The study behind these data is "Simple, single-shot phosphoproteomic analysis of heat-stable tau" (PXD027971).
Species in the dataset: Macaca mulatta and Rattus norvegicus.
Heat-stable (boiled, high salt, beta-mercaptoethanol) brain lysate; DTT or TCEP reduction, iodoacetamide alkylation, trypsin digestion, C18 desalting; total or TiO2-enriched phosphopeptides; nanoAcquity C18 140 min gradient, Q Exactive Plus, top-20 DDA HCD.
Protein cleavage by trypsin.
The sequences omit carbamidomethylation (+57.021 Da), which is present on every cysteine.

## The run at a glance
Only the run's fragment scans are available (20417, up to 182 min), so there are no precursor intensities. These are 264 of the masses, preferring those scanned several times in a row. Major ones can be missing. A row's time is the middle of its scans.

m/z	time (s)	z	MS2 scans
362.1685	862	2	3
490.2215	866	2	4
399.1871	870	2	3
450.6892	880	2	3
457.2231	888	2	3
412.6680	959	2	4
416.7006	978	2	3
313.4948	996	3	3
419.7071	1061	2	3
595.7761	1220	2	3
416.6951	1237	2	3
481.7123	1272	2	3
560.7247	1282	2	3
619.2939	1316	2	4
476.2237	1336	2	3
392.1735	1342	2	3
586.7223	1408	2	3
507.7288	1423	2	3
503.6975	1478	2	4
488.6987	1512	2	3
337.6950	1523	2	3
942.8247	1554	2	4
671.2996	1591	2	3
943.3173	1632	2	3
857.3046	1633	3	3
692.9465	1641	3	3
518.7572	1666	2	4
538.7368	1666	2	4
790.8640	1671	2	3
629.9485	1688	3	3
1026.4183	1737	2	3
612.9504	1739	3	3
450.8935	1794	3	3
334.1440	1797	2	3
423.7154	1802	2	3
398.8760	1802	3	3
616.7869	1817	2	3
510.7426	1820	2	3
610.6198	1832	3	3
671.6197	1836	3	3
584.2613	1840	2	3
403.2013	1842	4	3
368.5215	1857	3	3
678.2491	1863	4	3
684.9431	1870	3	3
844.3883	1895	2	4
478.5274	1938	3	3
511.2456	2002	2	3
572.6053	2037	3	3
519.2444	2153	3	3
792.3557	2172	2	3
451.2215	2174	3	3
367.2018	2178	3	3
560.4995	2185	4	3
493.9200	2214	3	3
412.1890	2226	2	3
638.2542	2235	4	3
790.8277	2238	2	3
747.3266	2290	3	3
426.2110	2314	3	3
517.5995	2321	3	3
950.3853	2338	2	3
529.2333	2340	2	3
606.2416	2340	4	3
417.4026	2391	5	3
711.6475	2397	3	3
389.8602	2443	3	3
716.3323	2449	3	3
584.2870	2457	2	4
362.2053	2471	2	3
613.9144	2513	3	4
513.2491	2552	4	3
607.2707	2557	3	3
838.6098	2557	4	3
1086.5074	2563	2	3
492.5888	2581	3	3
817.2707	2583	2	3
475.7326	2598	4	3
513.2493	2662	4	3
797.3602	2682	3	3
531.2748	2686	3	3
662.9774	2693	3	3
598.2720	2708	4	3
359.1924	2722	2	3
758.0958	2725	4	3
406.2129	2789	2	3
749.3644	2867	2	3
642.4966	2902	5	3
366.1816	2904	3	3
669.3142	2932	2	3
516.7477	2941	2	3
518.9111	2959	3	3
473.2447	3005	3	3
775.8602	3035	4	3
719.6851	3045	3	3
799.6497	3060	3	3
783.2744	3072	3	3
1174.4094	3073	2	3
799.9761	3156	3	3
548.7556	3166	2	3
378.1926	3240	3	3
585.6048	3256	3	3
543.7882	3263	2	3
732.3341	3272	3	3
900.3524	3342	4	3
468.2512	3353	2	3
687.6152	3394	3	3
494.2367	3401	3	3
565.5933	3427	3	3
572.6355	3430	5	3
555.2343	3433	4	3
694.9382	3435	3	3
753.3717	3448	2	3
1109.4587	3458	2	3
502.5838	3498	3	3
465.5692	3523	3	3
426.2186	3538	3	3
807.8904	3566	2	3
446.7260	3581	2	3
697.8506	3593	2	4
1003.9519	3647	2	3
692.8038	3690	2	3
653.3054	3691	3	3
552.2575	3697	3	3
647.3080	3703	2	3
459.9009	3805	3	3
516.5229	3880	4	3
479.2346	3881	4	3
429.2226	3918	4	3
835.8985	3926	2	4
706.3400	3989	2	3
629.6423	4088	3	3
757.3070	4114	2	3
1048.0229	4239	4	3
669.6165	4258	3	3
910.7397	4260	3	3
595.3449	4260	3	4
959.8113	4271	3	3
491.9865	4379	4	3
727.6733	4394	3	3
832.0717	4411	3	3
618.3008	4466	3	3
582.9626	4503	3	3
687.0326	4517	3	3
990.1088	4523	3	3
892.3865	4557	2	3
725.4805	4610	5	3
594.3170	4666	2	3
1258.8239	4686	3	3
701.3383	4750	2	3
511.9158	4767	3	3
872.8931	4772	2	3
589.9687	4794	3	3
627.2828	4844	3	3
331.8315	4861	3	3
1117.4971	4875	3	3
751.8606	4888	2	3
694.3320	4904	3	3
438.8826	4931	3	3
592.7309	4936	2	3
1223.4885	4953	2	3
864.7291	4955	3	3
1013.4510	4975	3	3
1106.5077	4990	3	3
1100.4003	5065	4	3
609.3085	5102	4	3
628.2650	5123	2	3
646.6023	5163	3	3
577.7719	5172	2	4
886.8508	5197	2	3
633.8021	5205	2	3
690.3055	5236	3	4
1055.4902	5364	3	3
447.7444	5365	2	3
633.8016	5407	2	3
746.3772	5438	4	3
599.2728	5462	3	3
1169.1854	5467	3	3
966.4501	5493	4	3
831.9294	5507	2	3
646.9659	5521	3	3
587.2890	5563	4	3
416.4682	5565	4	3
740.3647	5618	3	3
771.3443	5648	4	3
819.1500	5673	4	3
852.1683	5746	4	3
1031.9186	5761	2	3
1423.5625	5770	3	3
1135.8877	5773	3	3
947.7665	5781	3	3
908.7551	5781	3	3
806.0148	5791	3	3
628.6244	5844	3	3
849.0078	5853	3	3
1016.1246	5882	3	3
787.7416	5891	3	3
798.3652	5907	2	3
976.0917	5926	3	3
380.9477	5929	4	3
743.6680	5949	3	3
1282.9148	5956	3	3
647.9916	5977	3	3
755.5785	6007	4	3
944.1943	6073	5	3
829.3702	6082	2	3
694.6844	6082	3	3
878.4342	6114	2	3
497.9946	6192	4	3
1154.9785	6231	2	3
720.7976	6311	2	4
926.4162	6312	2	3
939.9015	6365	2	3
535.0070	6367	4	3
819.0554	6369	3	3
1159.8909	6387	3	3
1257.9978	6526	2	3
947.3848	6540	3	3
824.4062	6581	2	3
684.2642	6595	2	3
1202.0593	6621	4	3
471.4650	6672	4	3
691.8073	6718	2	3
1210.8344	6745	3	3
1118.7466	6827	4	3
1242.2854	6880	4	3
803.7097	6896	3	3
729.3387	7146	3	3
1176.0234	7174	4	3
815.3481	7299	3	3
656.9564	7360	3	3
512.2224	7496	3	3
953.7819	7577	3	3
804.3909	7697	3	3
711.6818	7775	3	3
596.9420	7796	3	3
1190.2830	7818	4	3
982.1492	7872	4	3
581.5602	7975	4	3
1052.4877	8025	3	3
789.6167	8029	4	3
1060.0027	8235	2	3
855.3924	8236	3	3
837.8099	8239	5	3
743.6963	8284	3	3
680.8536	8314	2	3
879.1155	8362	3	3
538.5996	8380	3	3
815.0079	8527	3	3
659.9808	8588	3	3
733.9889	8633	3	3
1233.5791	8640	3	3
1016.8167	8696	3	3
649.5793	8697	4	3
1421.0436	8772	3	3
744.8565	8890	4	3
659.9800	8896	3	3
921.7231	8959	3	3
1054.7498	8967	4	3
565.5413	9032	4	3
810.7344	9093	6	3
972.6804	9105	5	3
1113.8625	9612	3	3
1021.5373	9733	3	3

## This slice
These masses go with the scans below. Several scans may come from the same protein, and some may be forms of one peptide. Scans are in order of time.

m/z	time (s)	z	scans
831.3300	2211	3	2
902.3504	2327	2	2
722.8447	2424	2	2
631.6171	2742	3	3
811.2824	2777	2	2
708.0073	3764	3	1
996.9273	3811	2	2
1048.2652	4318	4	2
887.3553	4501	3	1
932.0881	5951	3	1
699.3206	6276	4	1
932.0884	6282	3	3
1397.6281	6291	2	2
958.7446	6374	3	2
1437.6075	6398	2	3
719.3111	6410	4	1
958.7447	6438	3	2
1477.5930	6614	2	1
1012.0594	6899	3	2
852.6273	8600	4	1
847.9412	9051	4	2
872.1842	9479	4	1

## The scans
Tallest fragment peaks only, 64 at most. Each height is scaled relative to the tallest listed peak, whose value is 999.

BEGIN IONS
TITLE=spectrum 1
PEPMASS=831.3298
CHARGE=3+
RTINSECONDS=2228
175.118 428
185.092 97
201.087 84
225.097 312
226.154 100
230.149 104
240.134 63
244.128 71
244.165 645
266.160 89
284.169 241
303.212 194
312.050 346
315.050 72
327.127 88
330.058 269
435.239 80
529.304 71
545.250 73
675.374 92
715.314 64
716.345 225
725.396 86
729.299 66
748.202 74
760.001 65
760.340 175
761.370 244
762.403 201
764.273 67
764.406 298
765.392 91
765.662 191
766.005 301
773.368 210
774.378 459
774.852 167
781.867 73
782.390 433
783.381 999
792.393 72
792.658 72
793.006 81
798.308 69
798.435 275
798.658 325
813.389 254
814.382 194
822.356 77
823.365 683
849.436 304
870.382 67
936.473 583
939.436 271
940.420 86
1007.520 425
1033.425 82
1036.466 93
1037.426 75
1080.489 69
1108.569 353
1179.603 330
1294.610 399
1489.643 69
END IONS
Candidate: HSDS[+79.9663]GS[+79.9663]DSKHDATASSSSAAATVR (prob. 0.50); else HSDS[+79.9663]GSDS[+79.9663]KHDATASSSSAAATVR (prob. 0.20); else HSDSGS[+79.9663]DS[+79.9663]KHDATASSSSAAATVR (prob. 0.15); else HS[+79.9663]DSGS[+79.9663]DSKHDATASSSSAAATVR (prob. 0.05)
The peaks do not settle the modification site.
Protein: Bassoon presynaptic cytomatrix protein (BSN, F7G7A7)
Peaks accounted for (first sequence):
175.12: y1 +R
675.37: y7
762.40: y8 +S
849.44: y9 +S
936.47: y10 +S
1007.52: y11 +A
1108.57: y12 +T
1179.60: y13 +A
1294.61: y14 +D
716.35: y15^2+ +H
225.10: b2 +HS
748.20: b7-H3PO4
798.66: precursor-H3PO4^3+
244.13: int ATA

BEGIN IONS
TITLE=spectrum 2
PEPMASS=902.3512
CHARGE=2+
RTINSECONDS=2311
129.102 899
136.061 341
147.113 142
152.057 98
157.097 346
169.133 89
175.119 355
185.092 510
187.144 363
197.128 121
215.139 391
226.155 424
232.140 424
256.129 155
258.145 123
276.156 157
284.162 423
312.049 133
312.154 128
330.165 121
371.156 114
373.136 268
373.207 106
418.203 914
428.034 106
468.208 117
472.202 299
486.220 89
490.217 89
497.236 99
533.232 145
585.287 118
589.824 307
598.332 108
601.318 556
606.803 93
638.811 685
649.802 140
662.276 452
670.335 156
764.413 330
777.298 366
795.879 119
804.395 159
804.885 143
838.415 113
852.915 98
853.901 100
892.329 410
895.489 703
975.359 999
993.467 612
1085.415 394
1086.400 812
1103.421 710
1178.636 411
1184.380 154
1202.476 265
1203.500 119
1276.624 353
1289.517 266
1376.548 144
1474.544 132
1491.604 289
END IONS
Candidate: ITDSSVQT[+79.9663]DDEDGEGR (prob. 0.99)
Protein: Bassoon presynaptic cytomatrix protein (BSN, F7G7A7)
Peaks accounted for:
175.12: y1 +R
232.14: y2 +G
418.20: y4 +GE
533.23: y5 +D
662.28: y6 +E
777.30: y7 +D
892.33: y8 +D
1474.54: y13
215.14: b2 +IT
330.17: b3 +D
975.36: y9-H3PO4
1103.42: y10-H3PO4
1184.38: y10-NH3
1289.52: y12-H3PO4
1376.55: y13-H3PO4
197.13: b2-H2O
312.15: b3-H2O
486.22: b5-H2O
585.29: b6-H2O
187.14: a2

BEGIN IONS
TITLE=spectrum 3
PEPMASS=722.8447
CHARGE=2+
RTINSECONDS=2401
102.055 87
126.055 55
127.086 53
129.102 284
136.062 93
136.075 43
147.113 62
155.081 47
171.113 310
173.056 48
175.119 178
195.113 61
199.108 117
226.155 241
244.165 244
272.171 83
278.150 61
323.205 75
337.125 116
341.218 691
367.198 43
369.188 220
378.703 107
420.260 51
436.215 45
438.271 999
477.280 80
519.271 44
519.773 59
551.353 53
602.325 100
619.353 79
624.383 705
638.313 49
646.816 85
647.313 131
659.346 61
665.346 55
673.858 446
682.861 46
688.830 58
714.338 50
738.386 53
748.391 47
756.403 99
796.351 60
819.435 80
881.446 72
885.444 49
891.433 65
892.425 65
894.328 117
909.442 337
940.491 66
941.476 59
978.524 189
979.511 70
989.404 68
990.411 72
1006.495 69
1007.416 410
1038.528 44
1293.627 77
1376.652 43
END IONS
Candidate: KGNS[+79.9663]PNSELPPPK (prob. 0.99)
Protein: Protein PRRC2A (PRRC2A, Q5TM26)
Peaks accounted for:
147.11: y1 +K
244.17: y2 +P
341.22: y3 +P
438.27: y4 +P
551.35: y5 +L
978.52: y9
894.33: b8
1007.42: b9 +L
129.10: y1-H2O
226.16: y2-H2O
323.21: y3-H2O
420.26: y4-H2O
369.19: b4-H3PO4
796.35: b8-H3PO4
909.44: b9-H3PO4
989.40: b9-H2O
1006.50: b10-H3PO4
272.17: a3
673.86: precursor-H3PO4^2+
195.11: int PP
638.31: int PNSELP
102.06: imm. E
990.41: b9-H2O iso1

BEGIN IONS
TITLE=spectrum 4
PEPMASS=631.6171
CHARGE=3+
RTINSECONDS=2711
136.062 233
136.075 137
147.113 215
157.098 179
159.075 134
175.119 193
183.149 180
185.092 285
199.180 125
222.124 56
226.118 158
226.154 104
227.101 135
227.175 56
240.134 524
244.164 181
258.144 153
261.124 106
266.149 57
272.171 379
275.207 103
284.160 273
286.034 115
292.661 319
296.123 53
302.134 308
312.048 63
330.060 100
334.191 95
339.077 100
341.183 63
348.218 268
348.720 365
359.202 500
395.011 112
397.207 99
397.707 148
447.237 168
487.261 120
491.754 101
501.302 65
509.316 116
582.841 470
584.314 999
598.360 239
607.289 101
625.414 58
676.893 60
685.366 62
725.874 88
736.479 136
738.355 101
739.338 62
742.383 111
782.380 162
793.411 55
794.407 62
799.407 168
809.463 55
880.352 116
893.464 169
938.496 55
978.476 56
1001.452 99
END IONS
Candidate: EKPLS[+79.9663]ASDGEGGTPQPSR (prob. 0.55); else EKPLSAS[+79.9663]DGEGGTPQPSR (prob. 0.35)
The peaks do not settle the modification site.
Protein: Bassoon presynaptic cytomatrix protein (BSN, F7G7A7)
Peaks accounted for (first sequence):
175.12: y1 +R
359.20: y3 +PS
487.26: y4 +Q
584.31: y5 +P
292.66: y5^2+
685.37: y6 +T
742.38: y7 +G
799.41: y8 +G
258.14: b2 +EK
782.38: y8-NH3
240.13: b2-H2O

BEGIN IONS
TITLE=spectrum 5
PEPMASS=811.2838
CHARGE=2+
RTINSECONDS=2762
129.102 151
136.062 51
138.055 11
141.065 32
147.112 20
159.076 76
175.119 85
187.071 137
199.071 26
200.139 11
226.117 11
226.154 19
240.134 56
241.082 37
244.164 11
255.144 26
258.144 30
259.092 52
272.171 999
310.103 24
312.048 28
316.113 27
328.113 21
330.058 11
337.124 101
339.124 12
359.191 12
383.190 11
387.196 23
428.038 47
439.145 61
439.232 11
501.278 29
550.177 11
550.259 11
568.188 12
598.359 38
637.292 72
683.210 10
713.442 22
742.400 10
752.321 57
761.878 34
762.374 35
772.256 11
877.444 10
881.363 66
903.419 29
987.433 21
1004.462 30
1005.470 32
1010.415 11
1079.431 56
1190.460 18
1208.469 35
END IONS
Candidate: GEEES[+79.9663]EEDSYDPR (prob. 0.99)
Protein: Bassoon presynaptic cytomatrix protein (BSN, F7G7A7)
Peaks accounted for:
175.12: y1 +R
272.17: y2 +P
387.20: y3 +D
550.26: y4 +Y
637.29: y5 +S
752.32: y6 +D
881.36: y7 +E
1010.42: y8 +E
187.07: b2 +GE
316.11: b3 +E
255.14: y2-NH3
1079.43: y9-H3PO4
1208.47: y10-H3PO4
772.26: b7-H3PO4
159.08: a2
241.08: int EE-H2O
259.09: int EE

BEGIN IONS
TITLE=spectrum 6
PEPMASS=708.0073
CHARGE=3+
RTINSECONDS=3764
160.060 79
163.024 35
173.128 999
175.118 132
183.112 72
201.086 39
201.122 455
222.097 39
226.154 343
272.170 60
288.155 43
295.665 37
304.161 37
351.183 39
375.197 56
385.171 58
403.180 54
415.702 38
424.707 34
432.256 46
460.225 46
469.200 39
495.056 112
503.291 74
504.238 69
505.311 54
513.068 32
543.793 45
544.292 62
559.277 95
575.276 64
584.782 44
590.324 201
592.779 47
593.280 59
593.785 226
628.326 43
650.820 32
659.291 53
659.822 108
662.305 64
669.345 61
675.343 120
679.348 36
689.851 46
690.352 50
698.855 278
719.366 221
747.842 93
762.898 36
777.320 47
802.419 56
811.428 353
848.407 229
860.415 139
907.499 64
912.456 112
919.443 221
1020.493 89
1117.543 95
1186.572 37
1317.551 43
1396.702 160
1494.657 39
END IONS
Candidate: SLSDPKPLS[+79.9663]PTAEESAKER (prob. 0.99)
Protein: Bassoon presynaptic cytomatrix protein (BSN, F7G7A7)
Peaks accounted for:
175.12: y1 +R
304.16: y2 +E
432.26: y3 +K
503.29: y4 +A
590.32: y5 +S
295.67: y5^2+
719.37: y6 +E
848.41: y7 +E
424.71: y7^2+
919.44: y8 +A
460.23: y8^2+
1020.49: y9 +T
1117.54: y10 +P
559.28: y10^2+
747.84: y13^2+ +PLS[+79.9663]
860.42: y15^2+ +PK
201.12: b2 +SL
288.16: b3 +S
403.18: b4 +D
628.33: b6 +PK
351.18: y6-H2O^2+
415.70: y7-H2O^2+
1186.57: y11-H3PO4
1396.70: y13-H3PO4
698.86: y13-H3PO4^2+
762.90: y14-H3PO4^2+
811.43: y15-H3PO4^2+
912.46: y17-H3PO4^2+
183.11: b2-H2O
385.17: b4-H2O
593.28: b11-H2O^2+
173.13: a2
675.34: precursor-H3PO4^3+
201.09: int AE
226.15: int PK

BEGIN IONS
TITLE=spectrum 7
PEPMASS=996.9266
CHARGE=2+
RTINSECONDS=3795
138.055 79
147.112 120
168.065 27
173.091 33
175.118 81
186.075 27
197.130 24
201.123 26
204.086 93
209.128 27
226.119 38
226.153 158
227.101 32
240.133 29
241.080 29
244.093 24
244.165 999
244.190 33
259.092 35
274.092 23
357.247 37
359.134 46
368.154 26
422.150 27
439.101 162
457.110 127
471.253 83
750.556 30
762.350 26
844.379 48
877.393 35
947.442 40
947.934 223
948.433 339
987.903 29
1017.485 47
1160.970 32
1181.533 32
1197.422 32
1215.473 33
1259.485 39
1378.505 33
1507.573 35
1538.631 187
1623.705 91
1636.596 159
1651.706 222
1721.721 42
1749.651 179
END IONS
Candidate: TASETRS[+79.9663]EGSEYEEIPK (prob. 0.40); else TAS[+79.9663]ETRSEGSEYEEIPK (prob. 0.25); else TASETRSEGS[+79.9663]EYEEIPK (prob. 0.15); else TASET[+79.9663]RSEGSEYEEIPK (prob. 0.15)
The peaks do not settle the modification site.
Protein: Protein PRRC2A (PRRC2A, Q5TM26)
Peaks accounted for (first sequence):
147.11: y1 +K
244.17: y2 +P
357.25: y3 +I
173.09: b2 +TA
1378.51: b12
1507.57: b13 +E
1636.60: b14 +E
1749.65: b15 +I
226.15: y2-H2O
844.38: b8-H3PO4
1197.42: b11-H2O
1538.63: b14-H3PO4
1651.71: b15-H3PO4
947.93: precursor-H3PO4^2+
987.90: precursor-H2O^2+
241.08: int EE-H2O
259.09: int EE
948.43: precursor-H3PO4^2+ iso1

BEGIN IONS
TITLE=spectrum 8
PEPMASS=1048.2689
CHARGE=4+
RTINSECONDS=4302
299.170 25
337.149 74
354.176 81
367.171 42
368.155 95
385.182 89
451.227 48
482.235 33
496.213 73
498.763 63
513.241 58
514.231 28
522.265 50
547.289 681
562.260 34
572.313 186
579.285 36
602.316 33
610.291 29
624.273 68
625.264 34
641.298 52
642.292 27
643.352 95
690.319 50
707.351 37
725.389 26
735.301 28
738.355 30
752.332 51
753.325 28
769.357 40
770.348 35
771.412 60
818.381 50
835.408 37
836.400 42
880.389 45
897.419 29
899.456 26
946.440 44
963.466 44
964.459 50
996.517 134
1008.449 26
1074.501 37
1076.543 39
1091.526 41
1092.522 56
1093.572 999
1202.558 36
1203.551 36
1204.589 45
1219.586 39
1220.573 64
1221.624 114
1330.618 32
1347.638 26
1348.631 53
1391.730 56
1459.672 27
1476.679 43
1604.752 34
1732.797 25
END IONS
Candidate: QPQPQQQQQQQQ[+0.9840]QQQQQQQQQGLGLQPPQQAPTQAR (prob. 0.40); else QPQPQQQQQQQ[+0.9840]QQQQQQQQQQGLGLQPPQQAPTQAR (prob. 0.15); else QPQPQQQQQQQQQQQQQQQQQGLGLQPPQQAPTQAR as its M+1 isotope (prob. 0.15); else QPQPQQQQQQQQQ[+0.9840]QQQQQQQQGLGLQPPQQAPTQAR (prob. 0.15); else something else (prob. 0.15)
Protein: Bassoon presynaptic cytomatrix protein (BSN, F7G7A7), if the peptide is right
Peaks accounted for (first sequence):
572.31: y5
643.35: y6 +A
771.41: y7 +Q
899.46: y8 +Q
996.52: y9 +P
498.76: y9^2+
1093.57: y10 +P
547.29: y10^2+
1221.62: y11 +Q
1391.73: y13 +GL
354.18: b3 +QPQ
451.23: b4 +P
579.29: b5 +Q
707.35: b6 +Q
835.41: b7 +Q
963.47: b8 +Q
1091.53: b9 +Q
1219.59: b10 +Q
1347.64: b11 +Q
1476.68: b12 +Q[+0.9840]
1604.75: b13 +Q
1732.80: b14 +Q
1076.54: y10-NH3
1204.59: y11-NH3
602.32: y11-H2O^2+
337.15: b3-NH3
562.26: b5-NH3
690.32: b6-NH3
818.38: b7-NH3
946.44: b8-NH3
1074.50: b9-NH3
1202.56: b10-NH3
1330.62: b11-NH3
1459.67: b12-NH3
299.17: int QGL
385.18: int QQQ
482.24: int QPQQ
513.24: int QQQQ
522.27: int PPQQA
610.29: int PQQQQ
738.36: int PQQQQQ

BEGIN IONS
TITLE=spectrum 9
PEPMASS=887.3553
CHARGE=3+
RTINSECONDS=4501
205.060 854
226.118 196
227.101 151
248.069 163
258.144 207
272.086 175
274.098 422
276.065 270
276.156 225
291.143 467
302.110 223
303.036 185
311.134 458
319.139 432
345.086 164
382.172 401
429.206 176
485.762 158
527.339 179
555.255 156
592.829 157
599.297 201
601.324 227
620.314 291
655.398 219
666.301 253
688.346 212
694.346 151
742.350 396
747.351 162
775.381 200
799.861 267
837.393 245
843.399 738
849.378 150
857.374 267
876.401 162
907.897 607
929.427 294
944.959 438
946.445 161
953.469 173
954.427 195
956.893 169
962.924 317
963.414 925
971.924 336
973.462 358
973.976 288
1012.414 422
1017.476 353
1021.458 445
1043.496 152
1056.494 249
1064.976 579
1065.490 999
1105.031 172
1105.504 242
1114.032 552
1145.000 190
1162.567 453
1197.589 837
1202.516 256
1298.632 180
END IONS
Candidate: SADCSVQTDDEDS[+79.9663]AEWEQPVRR (prob. 0.99)
Protein: Bassoon presynaptic cytomatrix protein (BSN, F7G7A7)
Peaks accounted for:
527.34: y4
655.40: y5 +Q
485.76: y7^2+ +WE
956.89: y15^2+
620.31: y10-H3PO4^2+
742.35: y12-H3PO4^2+
799.86: y13-H3PO4^2+
857.37: y14-H3PO4^2+
907.90: y15-H3PO4^2+
971.92: y16-H3PO4^2+
1021.46: y17-H3PO4^2+
1064.98: y18-H3PO4^2+
1145.00: y19-H3PO4^2+

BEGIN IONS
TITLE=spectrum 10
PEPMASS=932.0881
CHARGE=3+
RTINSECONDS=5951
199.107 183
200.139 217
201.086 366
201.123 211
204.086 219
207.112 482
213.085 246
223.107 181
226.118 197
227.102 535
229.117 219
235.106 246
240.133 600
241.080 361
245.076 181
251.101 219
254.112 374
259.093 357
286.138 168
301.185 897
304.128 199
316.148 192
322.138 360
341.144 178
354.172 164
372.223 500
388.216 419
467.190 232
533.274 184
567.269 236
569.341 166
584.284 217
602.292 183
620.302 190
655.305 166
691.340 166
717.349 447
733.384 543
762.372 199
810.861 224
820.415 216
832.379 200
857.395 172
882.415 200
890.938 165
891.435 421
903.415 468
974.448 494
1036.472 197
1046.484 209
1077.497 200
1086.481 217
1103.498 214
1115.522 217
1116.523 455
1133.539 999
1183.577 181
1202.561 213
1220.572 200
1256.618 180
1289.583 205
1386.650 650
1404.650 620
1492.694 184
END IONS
Candidate: AYSYVASSSPPLS[+79.9663]PSSPSESPTFSPGK (prob. 0.70); else AYSYVASSS[+79.9663]PPLSPSSPSESPTFSPGK (prob. 0.10); else something else (prob. 0.20)
The peaks do not settle the modification site.
Protein: Bassoon presynaptic cytomatrix protein (BSN, F7G7A7), if the peptide is right
Peaks accounted for (first sequence):
301.19: y3 +PGK
388.22: y4 +S
733.38: y7 +PTF
820.42: y8 +S
1133.54: y11 +PSE
567.27: y11^2+
1220.57: y12 +S
1404.65: y14 +PS
235.11: b2 +AY
322.14: b3 +S
655.31: b6 +YVA
1115.52: y11-H2O
1116.52: y11-NH3
1202.56: y12-H2O
1289.58: y13-H2O
1386.65: y14-H2O
890.94: y18-H3PO4^2+
304.13: b3-H2O
467.19: b4-H2O
207.11: a2
199.11: int PT
223.11: int YS-CO
251.10: int YS
286.14: int SPT

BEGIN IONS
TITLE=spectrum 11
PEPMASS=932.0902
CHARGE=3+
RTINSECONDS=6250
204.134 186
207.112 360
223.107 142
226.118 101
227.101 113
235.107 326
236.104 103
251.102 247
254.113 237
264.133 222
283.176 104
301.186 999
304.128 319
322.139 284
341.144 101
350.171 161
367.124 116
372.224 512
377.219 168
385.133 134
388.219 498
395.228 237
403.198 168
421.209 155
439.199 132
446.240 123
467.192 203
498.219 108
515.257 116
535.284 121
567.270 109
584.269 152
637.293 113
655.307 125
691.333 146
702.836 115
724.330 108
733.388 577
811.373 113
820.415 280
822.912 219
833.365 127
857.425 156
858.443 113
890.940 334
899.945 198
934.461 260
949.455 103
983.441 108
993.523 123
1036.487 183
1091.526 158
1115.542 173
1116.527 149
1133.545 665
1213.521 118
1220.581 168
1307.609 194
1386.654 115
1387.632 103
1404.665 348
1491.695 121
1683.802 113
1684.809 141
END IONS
Candidate: AYSYVASSS[+79.9663]PPLSPSSPSESPTFSPGK (prob. 0.95)
Protein: Bassoon presynaptic cytomatrix protein (BSN, F7G7A7)
Peaks accounted for:
204.13: y2 +GK
301.19: y3 +P
388.22: y4 +S
535.28: y5 +F
733.39: y7 +PT
820.42: y8 +S
949.46: y9 +E
1036.49: y10 +S
1133.55: y11 +P
567.27: y11^2+
1220.58: y12 +S
1307.61: y13 +S
1404.67: y14 +P
702.84: y14^2+
1491.70: y15 +S
899.95: y18^2+ +PPL
983.44: y19^2+ +S[+79.9663]
235.11: b2 +AY
322.14: b3 +S
584.27: b5 +YV
655.31: b6 +A
283.18: y3-H2O
1115.54: y11-H2O
1116.53: y11-NH3
1386.65: y14-H2O
1387.63: y14-NH3
1683.80: y17-H2O
1684.81: y17-NH3
890.94: y18-H2O^2+
934.46: y19-H3PO4^2+
304.13: b3-H2O
467.19: b4-H2O
637.29: b6-H2O
724.33: b7-H2O
207.11: a2
223.11: int YS-CO
251.10: int YS
350.17: int SYV
395.23: int PPLS
421.21: int SYVA
498.22: int PSESP

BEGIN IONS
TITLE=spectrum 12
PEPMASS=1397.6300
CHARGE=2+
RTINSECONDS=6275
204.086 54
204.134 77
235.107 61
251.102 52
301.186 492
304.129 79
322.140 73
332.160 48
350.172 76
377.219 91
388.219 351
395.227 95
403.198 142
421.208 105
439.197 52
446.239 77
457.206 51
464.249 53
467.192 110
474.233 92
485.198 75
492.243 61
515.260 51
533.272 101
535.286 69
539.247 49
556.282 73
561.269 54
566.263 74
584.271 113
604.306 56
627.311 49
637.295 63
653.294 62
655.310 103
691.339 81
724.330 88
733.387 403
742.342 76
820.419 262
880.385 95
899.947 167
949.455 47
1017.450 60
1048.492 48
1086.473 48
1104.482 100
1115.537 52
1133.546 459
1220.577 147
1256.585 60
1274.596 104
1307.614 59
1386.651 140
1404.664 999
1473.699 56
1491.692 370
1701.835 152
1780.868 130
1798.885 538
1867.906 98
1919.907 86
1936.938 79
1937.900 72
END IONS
The same neutral mass as scan 11, in a different charge state and at about the same time. Shared peaks include scan 11's y8, y9, y11, y12, y13, y14, y15 and y18^2+.
Candidate: AYSYVASSS[+79.9663]PPLSPSSPSESPTFSPGK (prob. 0.85); else AYSYVASS[+79.9663]SPPLSPSSPSESPTFSPGK (prob. 0.10)
The peaks do not settle the modification site.
Protein: Bassoon presynaptic cytomatrix protein (BSN, F7G7A7)
Peaks accounted for (first sequence):
204.13: y2 +GK
301.19: y3 +P
388.22: y4 +S
535.29: y5 +F
733.39: y7 +PT
820.42: y8 +S
949.46: y9 +E
1133.55: y11 +PS
1220.58: y12 +S
1307.61: y13 +S
1404.66: y14 +P
1491.69: y15 +S
1701.84: y17 +PL
1798.89: y18 +P
899.95: y18^2+
235.11: b2 +AY
322.14: b3 +S
485.20: b4 +Y
584.27: b5 +V
655.31: b6 +A
742.34: b7 +S
1115.54: y11-H2O
1386.65: y14-H2O
1473.70: y15-H2O
1780.87: y18-H2O
1867.91: y19-H3PO4
304.13: b3-H2O
467.19: b4-H2O
566.26: b5-H2O
637.30: b6-H2O
724.33: b7-H2O
457.21: a4
627.31: a6
251.10: int YS
332.16: int FSP
350.17: int SYV
395.23: int PPLS
421.21: int SYVA

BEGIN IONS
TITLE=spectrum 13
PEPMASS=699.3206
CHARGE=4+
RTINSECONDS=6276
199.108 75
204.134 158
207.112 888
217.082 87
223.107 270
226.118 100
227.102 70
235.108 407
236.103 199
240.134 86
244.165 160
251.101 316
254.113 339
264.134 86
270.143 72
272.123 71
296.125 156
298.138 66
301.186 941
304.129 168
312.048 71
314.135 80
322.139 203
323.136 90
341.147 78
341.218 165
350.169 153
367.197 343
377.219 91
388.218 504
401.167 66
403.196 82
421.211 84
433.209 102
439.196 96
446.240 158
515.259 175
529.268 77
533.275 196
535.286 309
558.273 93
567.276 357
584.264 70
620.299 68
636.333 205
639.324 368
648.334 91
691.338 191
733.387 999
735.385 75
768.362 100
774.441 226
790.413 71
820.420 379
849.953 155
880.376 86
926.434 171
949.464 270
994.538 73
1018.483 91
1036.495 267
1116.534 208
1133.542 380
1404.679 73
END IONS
Candidate: AYSYVASSS[+79.9663]PPLSPSSPSESPTFSPGK (prob. 0.45); else AYSYVASSSPPLS[+79.9663]PSSPSESPTFSPGK (prob. 0.20); else AYSYVAS[+79.9663]SSPPLSPSSPSESPTFSPGK (prob. 0.15); else AYSYVASS[+79.9663]SPPLSPSSPSESPTFSPGK (prob. 0.10)
The peaks do not settle the modification site.
Protein: Bassoon presynaptic cytomatrix protein (BSN, F7G7A7)
Peaks accounted for (first sequence):
204.13: y2 +GK
301.19: y3 +P
388.22: y4 +S
535.29: y5 +F
636.33: y6 +T
733.39: y7 +P
367.20: y7^2+
820.42: y8 +S
949.46: y9 +E
1036.50: y10 +S
1133.54: y11 +P
567.28: y11^2+
235.11: b2 +AY
322.14: b3 +S
584.26: b5 +YV
1018.48: y10-H2O
558.27: y11-H2O^2+
304.13: b3-H2O
207.11: a2
199.11: int PT
217.08: int SE
223.11: int YS-CO
251.10: int YS
254.11: int SPS-H2O
272.12: int SPS
296.13: int PSE-H2O
314.14: int PSE
350.17: int SYV
401.17: int SPSE
433.21: int SPTF

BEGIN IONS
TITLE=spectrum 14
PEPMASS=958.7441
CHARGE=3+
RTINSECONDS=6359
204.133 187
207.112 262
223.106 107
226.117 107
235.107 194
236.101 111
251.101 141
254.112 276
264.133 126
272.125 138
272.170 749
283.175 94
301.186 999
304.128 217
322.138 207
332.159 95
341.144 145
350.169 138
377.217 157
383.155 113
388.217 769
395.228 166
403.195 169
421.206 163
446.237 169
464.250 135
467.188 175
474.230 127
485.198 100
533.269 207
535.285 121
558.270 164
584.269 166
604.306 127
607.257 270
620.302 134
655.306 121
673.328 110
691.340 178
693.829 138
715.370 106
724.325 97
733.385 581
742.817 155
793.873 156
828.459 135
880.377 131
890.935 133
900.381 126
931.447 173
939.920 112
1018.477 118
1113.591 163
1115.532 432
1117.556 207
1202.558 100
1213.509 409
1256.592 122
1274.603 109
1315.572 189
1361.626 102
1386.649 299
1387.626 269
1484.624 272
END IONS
Against scan 11, the neutral mass is about 79.96 Da heavier. Shared peaks include scan 11's b3, b5, b6, y2, y3, y4, y5 and y7. Moved by the same mass, divided by the ion's charge: scan 11's y8 to 900.38, y11 to 1213.51, y11^2+ to 607.26, y14 to 1484.62, y14^2+ to 742.82.
Candidate: AYSYVASSS[+79.9663]PPLSPSSPSES[+79.9663]PTFSPGK (prob. 0.70); else AYSYVAS[+79.9663]SSPPLSPSSPSES[+79.9663]PTFSPGK (prob. 0.15); else AYSYVASS[+79.9663]SPPLSPSSPSES[+79.9663]PTFSPGK (prob. 0.10)
The peaks do not settle the modification site.
Protein: Bassoon presynaptic cytomatrix protein (BSN, F7G7A7)
Peaks accounted for (first sequence):
204.13: y2 +GK
301.19: y3 +P
388.22: y4 +S
535.29: y5 +F
733.39: y7 +PT
900.38: y8 +S[+79.9663]
1213.51: y11 +PSE
607.26: y11^2+
1484.62: y14 +PSS
742.82: y14^2+
939.92: y18^2+
235.11: b2 +AY
322.14: b3 +S
485.20: b4 +Y
584.27: b5 +V
655.31: b6 +A
283.18: y3-H2O
715.37: y7-H2O
931.45: y9-H3PO4
1018.48: y10-H3PO4
1115.53: y11-H3PO4
558.27: y11-H3PO4^2+
1202.56: y12-H3PO4
1386.65: y14-H3PO4
693.83: y14-H3PO4^2+
890.94: y18-H3PO4^2+
304.13: b3-H2O
467.19: b4-H2O
724.33: b7-H2O
207.11: a2
223.11: int YS-CO
251.10: int YS
254.11: int SPS-H2O
272.13: int SPS
332.16: int FSP
350.17: int SYV
395.23: int PPLS
421.21: int SYVA

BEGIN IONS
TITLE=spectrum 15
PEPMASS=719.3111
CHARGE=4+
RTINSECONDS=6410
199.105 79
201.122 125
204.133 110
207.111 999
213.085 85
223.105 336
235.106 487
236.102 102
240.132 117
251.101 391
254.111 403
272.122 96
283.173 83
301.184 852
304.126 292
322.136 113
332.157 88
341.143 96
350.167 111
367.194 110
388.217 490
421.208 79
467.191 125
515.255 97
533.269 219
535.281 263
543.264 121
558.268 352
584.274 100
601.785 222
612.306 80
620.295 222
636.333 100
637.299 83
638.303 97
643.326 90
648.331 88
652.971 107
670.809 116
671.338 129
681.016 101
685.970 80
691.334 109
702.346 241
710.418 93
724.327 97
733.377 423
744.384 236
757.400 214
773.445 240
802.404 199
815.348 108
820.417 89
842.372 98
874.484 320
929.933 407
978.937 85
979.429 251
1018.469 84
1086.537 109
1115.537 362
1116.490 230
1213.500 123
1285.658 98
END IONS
Candidate: AYSYVASSS[+79.9663]PPLSPSSPSES[+79.9663]PTFSPGK (prob. 0.25); else AYSYVASSS[+79.9663]PPLSPSSPS[+79.9663]ESPTFSPGK (prob. 0.20); else AYSYVASSSPPLS[+79.9663]PSSPSES[+79.9663]PTFSPGK (prob. 0.15); else AYSYVASSSPPLS[+79.9663]PSSPS[+79.9663]ESPTFSPGK (prob. 0.10); else something else (prob. 0.30)
The peaks do not settle the modification site.
Protein: Bassoon presynaptic cytomatrix protein (BSN, F7G7A7), if the peptide is right
Peaks accounted for (first sequence):
204.13: y2 +GK
301.18: y3 +P
388.22: y4 +S
535.28: y5 +F
636.33: y6 +T
733.38: y7 +P
367.19: y7^2+
1213.50: y11
235.11: b2 +AY
322.14: b3 +S
283.17: y3-H2O
802.40: y8-H3PO4
1018.47: y10-H3PO4
1115.54: y11-H3PO4
558.27: y11-H3PO4^2+
601.79: y12-H3PO4^2+
304.13: b3-H2O
467.19: b4-H2O
637.30: b6-H2O
724.33: b7-H2O
207.11: a2
199.11: int PT
201.12: int LS
223.11: int YS-CO
251.10: int YS
254.11: int SPS-H2O
272.12: int SPS
332.16: int FSP
350.17: int SYV

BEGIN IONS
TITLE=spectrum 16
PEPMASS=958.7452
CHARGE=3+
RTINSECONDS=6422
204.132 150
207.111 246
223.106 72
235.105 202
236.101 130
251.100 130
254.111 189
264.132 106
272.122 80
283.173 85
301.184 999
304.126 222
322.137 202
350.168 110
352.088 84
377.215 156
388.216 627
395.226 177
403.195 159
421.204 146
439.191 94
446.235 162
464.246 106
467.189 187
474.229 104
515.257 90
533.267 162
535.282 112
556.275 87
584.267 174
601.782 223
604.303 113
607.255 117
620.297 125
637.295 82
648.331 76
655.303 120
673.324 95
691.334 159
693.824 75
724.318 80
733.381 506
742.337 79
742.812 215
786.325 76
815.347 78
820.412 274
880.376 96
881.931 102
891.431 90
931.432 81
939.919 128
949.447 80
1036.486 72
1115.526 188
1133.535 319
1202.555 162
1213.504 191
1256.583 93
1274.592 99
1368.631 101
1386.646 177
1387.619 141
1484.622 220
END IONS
Relative to scan 11, the neutral mass is about 79.97 Da heavier. Recurring here: scan 11's y3, y4, y5, y7, y8, y9, y10 and y11. Moved by the same mass, divided by the ion's charge: scan 11's y14 to 1484.62, y14^2+ to 742.81, y18^2+ to 939.92.
Candidate: AYSYVASSS[+79.9663]PPLSPSS[+79.9663]PSESPTFSPGK (prob. 0.75); else AYSYVASS[+79.9663]SPPLSPSS[+79.9663]PSESPTFSPGK (prob. 0.10); else AYSYVASSS[+79.9663]PPLSPSSPS[+79.9663]ESPTFSPGK (prob. 0.05)
The peaks do not settle the modification site.
Protein: Bassoon presynaptic cytomatrix protein (BSN, F7G7A7)
Peaks accounted for (first sequence):
204.13: y2 +GK
301.18: y3 +P
388.22: y4 +S
535.28: y5 +F
733.38: y7 +PT
820.41: y8 +S
949.45: y9 +E
1036.49: y10 +S
1133.54: y11 +P
1484.62: y14 +PSS[+79.9663]
742.81: y14^2+
786.33: y15^2+ +S
939.92: y18^2+ +PPL
235.11: b2 +AY
322.14: b3 +S
584.27: b5 +YV
655.30: b6 +A
742.34: b7 +S
283.17: y3-H2O
1115.53: y11-H2O
1202.56: y12-H3PO4
601.78: y12-H3PO4^2+
1386.65: y14-H3PO4
693.82: y14-H3PO4^2+
304.13: b3-H2O
467.19: b4-H2O
637.30: b6-H2O
724.32: b7-H2O
207.11: a2
556.28: a5
223.11: int YS-CO
251.10: int YS
254.11: int SPS-H2O
272.12: int SPS
350.17: int SYV
352.09: int SS[+79.9663]P
395.23: int PPLS
421.20: int SYVA

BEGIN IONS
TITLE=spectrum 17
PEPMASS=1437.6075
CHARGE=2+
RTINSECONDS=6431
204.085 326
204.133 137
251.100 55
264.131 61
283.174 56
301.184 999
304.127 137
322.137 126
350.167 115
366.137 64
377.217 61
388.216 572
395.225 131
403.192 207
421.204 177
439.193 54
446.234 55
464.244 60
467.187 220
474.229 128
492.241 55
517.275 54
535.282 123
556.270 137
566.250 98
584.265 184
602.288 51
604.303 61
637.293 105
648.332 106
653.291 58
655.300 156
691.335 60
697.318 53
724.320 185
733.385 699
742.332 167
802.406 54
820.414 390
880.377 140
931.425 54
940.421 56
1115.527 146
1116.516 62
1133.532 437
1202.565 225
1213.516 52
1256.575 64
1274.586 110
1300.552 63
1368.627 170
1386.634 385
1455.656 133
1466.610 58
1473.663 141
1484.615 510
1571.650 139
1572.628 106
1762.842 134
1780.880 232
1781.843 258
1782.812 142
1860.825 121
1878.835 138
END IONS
Compared with scan 11, this peptide measures about 79.95 Da heavier. The peaks in common include scan 11's b6, y2, y3, y4, y5, y7, y8 and y11. Shifted by that mass: that scan's y14 to 1484.62, y15 to 1571.65.
Candidate: AYSYVASSS[+79.9663]PPLSPSS[+79.9663]PSESPTFSPGK (prob. 0.80); else AYSYVASS[+79.9663]SPPLSPSS[+79.9663]PSESPTFSPGK (prob. 0.15)
The peaks do not settle the modification site.
Protein: Bassoon presynaptic cytomatrix protein (BSN, F7G7A7)
Peaks accounted for (first sequence):
204.13: y2 +GK
301.18: y3 +P
388.22: y4 +S
535.28: y5 +F
733.39: y7 +PT
820.41: y8 +S
1133.53: y11 +PSE
1484.62: y14 +PSS[+79.9663]
1571.65: y15 +S
1878.84: y18 +PPL
322.14: b3 +AYS
584.27: b5 +YV
655.30: b6 +A
742.33: b7 +S
283.17: y3-H2O
517.28: y5-H2O
802.41: y8-H2O
1115.53: y11-H2O
1116.52: y11-NH3
1202.57: y12-H3PO4
1386.63: y14-H3PO4
1466.61: y14-H2O
1473.66: y15-H3PO4
1860.83: y18-H2O
304.13: b3-H2O
467.19: b4-H2O
566.25: b5-H2O
637.29: b6-H2O
724.32: b7-H2O
556.27: a5
251.10: int YS
350.17: int SYV
395.23: int PPLS
421.20: int SYVA

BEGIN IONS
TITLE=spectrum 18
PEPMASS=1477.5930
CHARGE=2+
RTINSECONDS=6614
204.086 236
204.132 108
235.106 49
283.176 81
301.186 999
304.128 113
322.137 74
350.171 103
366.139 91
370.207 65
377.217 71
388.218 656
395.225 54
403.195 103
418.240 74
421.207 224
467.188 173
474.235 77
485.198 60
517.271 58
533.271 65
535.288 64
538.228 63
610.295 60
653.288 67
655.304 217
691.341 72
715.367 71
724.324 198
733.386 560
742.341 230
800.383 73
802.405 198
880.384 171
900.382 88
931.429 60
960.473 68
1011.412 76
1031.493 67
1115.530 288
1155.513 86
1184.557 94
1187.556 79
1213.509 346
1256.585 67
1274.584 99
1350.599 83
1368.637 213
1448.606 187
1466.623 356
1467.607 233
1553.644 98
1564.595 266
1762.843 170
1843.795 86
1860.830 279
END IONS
Compared with scan 11, this peptide measures about 159.92 Da heavier. The peaks in common include scan 11's b2, b3, b6, y2, y3, y4, y5 and y7. Shifted by that mass: that scan's y14 to 1564.60.
Candidate: AYSYVASS[+79.9663]SPPLSPSS[+79.9663]PSES[+79.9663]PTFSPGK (prob. 0.55); else AYSYVASSS[+79.9663]PPLSPS[+79.9663]SPSES[+79.9663]PTFSPGK (prob. 0.35); else AYSYVASS[+79.9663]SPPLSPS[+79.9663]SPSES[+79.9663]PTFSPGK (prob. 0.05)
The peaks do not settle the modification site.
Protein: Bassoon presynaptic cytomatrix protein (BSN, F7G7A7)
Peaks accounted for (first sequence):
204.13: y2 +GK
301.19: y3 +P
388.22: y4 +S
535.29: y5 +F
733.39: y7 +PT
900.38: y8 +S[+79.9663]
1213.51: y11 +PSE
1564.60: y14 +PSS[+79.9663]
235.11: b2 +AY
322.14: b3 +S
485.20: b4 +Y
655.30: b6 +VA
742.34: b7 +S
283.18: y3-H2O
370.21: y4-H2O
517.27: y5-H2O
715.37: y7-H2O
802.41: y8-H3PO4
1011.41: y9-H2O
1115.53: y11-H3PO4
1466.62: y14-H3PO4
1553.64: y15-H3PO4
1860.83: y18-H3PO4
304.13: b3-H2O
467.19: b4-H2O
724.32: b7-H2O
350.17: int SYV
395.23: int SPPL
421.21: int SYVA

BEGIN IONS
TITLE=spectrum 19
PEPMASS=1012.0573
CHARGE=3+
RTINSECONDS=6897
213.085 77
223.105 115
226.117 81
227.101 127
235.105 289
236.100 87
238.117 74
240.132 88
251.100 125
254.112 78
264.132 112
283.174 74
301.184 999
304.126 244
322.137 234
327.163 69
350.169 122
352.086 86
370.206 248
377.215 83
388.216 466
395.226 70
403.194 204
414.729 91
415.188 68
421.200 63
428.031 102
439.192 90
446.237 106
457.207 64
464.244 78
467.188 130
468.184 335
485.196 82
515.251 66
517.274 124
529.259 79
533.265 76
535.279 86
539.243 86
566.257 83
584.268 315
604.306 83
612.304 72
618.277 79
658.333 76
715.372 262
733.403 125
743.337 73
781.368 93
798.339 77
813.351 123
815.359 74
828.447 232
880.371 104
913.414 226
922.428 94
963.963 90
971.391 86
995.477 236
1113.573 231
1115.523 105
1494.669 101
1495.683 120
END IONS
Relative to scan 11, this peptide measures about 239.90 Da heavier. Recurring here: scan 11's b2, b3, b5 and y3.
Candidate: AYSYVASSSPPLS[+79.9663]PS[+79.9663]S[+79.9663]PSESPTFS[+79.9663]PGK (prob. 0.70); else AYSYVASSS[+79.9663]PPLS[+79.9663]PSS[+79.9663]PSESPT[+79.9663]FSPGK (prob. 0.05); else something else (prob. 0.25)
The peaks do not settle the modification site.
Protein: Bassoon presynaptic cytomatrix protein (BSN, F7G7A7), if the peptide is right
Peaks accounted for (first sequence):
301.18: y3 +PGK
468.18: y4 +S[+79.9663]
813.35: y7 +PTF
235.11: b2 +AY
322.14: b3 +S
485.20: b4 +Y
584.27: b5 +V
283.17: y3-H2O
370.21: y4-H3PO4
517.27: y5-H3PO4
715.37: y7-H3PO4
1115.52: y11-H3PO4
304.13: b3-H2O
467.19: b4-H2O
566.26: b5-H2O
457.21: a4
350.17: int SYV
352.09: int S[+79.9663]PS
395.23: int SPPL

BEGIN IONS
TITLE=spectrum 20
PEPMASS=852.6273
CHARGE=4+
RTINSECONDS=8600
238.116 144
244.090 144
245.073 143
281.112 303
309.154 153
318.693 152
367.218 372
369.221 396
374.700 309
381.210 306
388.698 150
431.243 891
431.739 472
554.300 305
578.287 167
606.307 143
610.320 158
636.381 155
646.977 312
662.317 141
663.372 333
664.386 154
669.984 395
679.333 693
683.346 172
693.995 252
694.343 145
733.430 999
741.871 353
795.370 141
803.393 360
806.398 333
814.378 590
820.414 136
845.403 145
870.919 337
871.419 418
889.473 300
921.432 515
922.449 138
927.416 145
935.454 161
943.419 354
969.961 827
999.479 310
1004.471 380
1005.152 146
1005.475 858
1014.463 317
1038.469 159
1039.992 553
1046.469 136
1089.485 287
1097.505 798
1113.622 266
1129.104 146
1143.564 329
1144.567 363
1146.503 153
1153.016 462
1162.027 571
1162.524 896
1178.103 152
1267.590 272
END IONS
Candidate: TPPSNLS[+79.9663]PIEDAS[+79.9663]PTEELRQAAEMEELHR (prob. 0.80); else T[+79.9663]PPSNLSPIEDAS[+79.9663]PTEELRQAAEMEELHR (prob. 0.10); else TPPS[+79.9663]NLSPIEDAS[+79.9663]PTEELRQAAEMEELHR (prob. 0.05)
The peaks do not settle the modification site.
Protein: Bassoon presynaptic cytomatrix protein (BSN, F7G7A7) (or a close relative)
Peaks accounted for (first sequence):
554.30: y4
683.35: y5 +E
814.38: y6 +M
943.42: y7 +E
1014.46: y8 +A
741.87: y12^2+
806.40: y13^2+ +E
870.92: y14^2+ +E
921.43: y15^2+ +T
969.96: y16^2+ +P
646.98: y16^3+
1146.50: y19^2+ +DAS[+79.9663]
1267.59: y21^2+ +IE
610.32: b6
1004.47: y17-H3PO4^2+
1039.99: y18-H3PO4^2+
1097.51: y19-H3PO4^2+
1162.03: y20-H3PO4^2+
679.33: b7-H3PO4
889.47: b9-H3PO4
871.42: y14^2+ iso1
1162.52: y20-H3PO4^2+ iso1

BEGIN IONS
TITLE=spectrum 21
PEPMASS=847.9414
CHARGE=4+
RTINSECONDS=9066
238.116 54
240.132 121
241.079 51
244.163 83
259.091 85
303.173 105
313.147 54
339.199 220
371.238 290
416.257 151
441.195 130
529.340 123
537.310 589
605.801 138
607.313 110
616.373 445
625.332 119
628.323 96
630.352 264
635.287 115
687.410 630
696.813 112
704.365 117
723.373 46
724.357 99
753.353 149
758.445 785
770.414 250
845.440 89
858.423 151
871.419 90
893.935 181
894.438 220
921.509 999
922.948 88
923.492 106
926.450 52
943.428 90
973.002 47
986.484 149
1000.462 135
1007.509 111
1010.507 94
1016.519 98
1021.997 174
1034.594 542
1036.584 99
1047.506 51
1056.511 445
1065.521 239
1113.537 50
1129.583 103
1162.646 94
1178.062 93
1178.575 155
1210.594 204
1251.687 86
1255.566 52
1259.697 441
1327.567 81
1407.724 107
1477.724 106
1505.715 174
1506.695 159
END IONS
Candidate: RTLPS[+79.9663]PPPEEAHLPLAGQASPQLYAASLLQR (prob. 0.98)
Protein: Bassoon presynaptic cytomatrix protein (BSN, F7G7A7)
Peaks accounted for:
303.17: y2 +QR
416.26: y3 +L
529.34: y4 +L
616.37: y5 +S
687.41: y6 +A
758.45: y7 +A
921.51: y8 +Y
1034.59: y9 +L
1162.65: y10 +Q
1259.70: y11 +P
630.35: y11^2+
371.24: b3 +RTL
635.29: b5 +PS[+79.9663]
926.45: b8 +PPP
1255.57: b11 +EEA
696.81: b12^2+ +H
1505.72: b13 +L
753.35: b13^2+
858.42: b15^2+ +PL
893.94: b16^2+ +A
986.48: b18^2+ +GQ
1022.00: b19^2+ +A
1065.52: b20^2+ +S
1178.06: b22^2+ +PQ
537.31: b5-H3PO4
1407.72: b13-H3PO4
704.37: b13-H3PO4^2+
973.00: b19-H3PO4^2+
1016.52: b20-H3PO4^2+
1056.51: b20-H2O^2+
241.08: int EE-H2O
259.09: int EE
313.15: int SPQ
339.20: int PQL
894.44: b16^2+ iso1

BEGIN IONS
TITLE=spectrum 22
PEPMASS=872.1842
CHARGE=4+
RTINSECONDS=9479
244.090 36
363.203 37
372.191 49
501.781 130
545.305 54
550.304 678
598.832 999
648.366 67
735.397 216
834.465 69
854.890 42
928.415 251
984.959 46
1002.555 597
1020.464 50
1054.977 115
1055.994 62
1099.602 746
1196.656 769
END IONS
Candidate: ISKFS[+79.9663]PIEEAKDVESDLASYPPPAVSSSLVSR (prob. 0.70); else IS[+79.9663]KFSPIEEAKDVESDLASYPPPAVSSSLVSR (prob. 0.15); else something else (prob. 0.15)
The peaks do not settle the modification site.
Protein: Bassoon presynaptic cytomatrix protein (BSN, F7G7A7)
Peaks accounted for (first sequence):
648.37: y6
735.40: y7 +S
834.47: y8 +V
1002.56: y10 +PA
501.78: y10^2+
1099.60: y11 +P
550.30: y11^2+
1196.66: y12 +P
598.83: y12^2+
928.42: b16^2+
984.96: b17^2+ +L
545.31: b5-H3PO4
1054.98: b19-H2O^2+
363.20: int SKF

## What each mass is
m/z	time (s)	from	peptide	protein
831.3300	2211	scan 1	HSDS[+79.9663]GS[+79.9663]DSKHDATASSSSAAATVR (site uncertain)	BSN
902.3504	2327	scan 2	ITDSSVQT[+79.9663]DDEDGEGR	BSN
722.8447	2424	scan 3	KGNS[+79.9663]PNSELPPPK	PRRC2A
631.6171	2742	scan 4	EKPLS[+79.9663]ASDGEGGTPQPSR (site uncertain)	BSN
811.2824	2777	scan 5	GEEES[+79.9663]EEDSYDPR	BSN
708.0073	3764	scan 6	SLSDPKPLS[+79.9663]PTAEESAKER	BSN
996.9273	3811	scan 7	TASETRS[+79.9663]EGSEYEEIPK (site uncertain)	PRRC2A
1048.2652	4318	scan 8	QPQPQQQQQQQQ[+0.9840]QQQQQQQQQGLGLQPPQQAPTQAR (only a guess)	BSN, if the peptide is right
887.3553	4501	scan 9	SADCSVQTDDEDS[+79.9663]AEWEQPVRR	BSN
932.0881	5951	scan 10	AYSYVASSSPPLS[+79.9663]PSSPSESPTFSPGK (uncertain)	BSN, if the peptide is right
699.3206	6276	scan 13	AYSYVASSS[+79.9663]PPLSPSSPSESPTFSPGK (site uncertain)	BSN
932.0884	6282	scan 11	AYSYVASSS[+79.9663]PPLSPSSPSESPTFSPGK	BSN
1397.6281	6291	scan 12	AYSYVASSS[+79.9663]PPLSPSSPSESPTFSPGK (site uncertain)	BSN
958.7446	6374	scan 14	AYSYVASSS[+79.9663]PPLSPSSPSES[+79.9663]PTFSPGK (site uncertain)	BSN
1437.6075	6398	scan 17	AYSYVASSS[+79.9663]PPLSPSS[+79.9663]PSESPTFSPGK (site uncertain)	BSN
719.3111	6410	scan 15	AYSYVASSS[+79.9663]PPLSPSSPSES[+79.9663]PTFSPGK (only a guess)	BSN, if the peptide is right
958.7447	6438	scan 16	AYSYVASSS[+79.9663]PPLSPSS[+79.9663]PSESPTFSPGK (site uncertain)	BSN
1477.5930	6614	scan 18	AYSYVASS[+79.9663]SPPLSPSS[+79.9663]PSES[+79.9663]PTFSPGK (site uncertain)	BSN
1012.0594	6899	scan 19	AYSYVASSSPPLS[+79.9663]PS[+79.9663]S[+79.9663]PSESPTFS[+79.9663]PGK (uncertain)	BSN, if the peptide is right
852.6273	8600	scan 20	TPPSNLS[+79.9663]PIEDAS[+79.9663]PTEELRQAAEMEELHR (site uncertain)	BSN (or a close relative)
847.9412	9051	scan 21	RTLPS[+79.9663]PPPEEAHLPLAGQASPQLYAASLLQR	BSN
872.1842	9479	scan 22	ISKFS[+79.9663]PIEEAKDVESDLASYPPPAVSSSLVSR (site uncertain)	BSN

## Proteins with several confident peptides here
- Scans 1, 2, 4, 5, 6, 9, 11, 12, 13, 14, 16, 17, 18, 20, 21 and 22: 10 peptides of Bassoon presynaptic cytomatrix protein (BSN, F7G7A7). These scans cover residues 872-900, 1231-1275, 2362-2377, 2389-2410, 2418-2441, 2631-2649, 2677-2707, 3069-3081 and 3151-3182 of its 3722 residues. 1 of the peptides could also come from a close relative. Scans 8, 10, 15 and 19 may belong here too.
- Scans 3 and 7: 2 peptides of Protein PRRC2A (PRRC2A, Q5TM26). These scans cover residues 377-389 and 1086-1102 of its 2160 residues.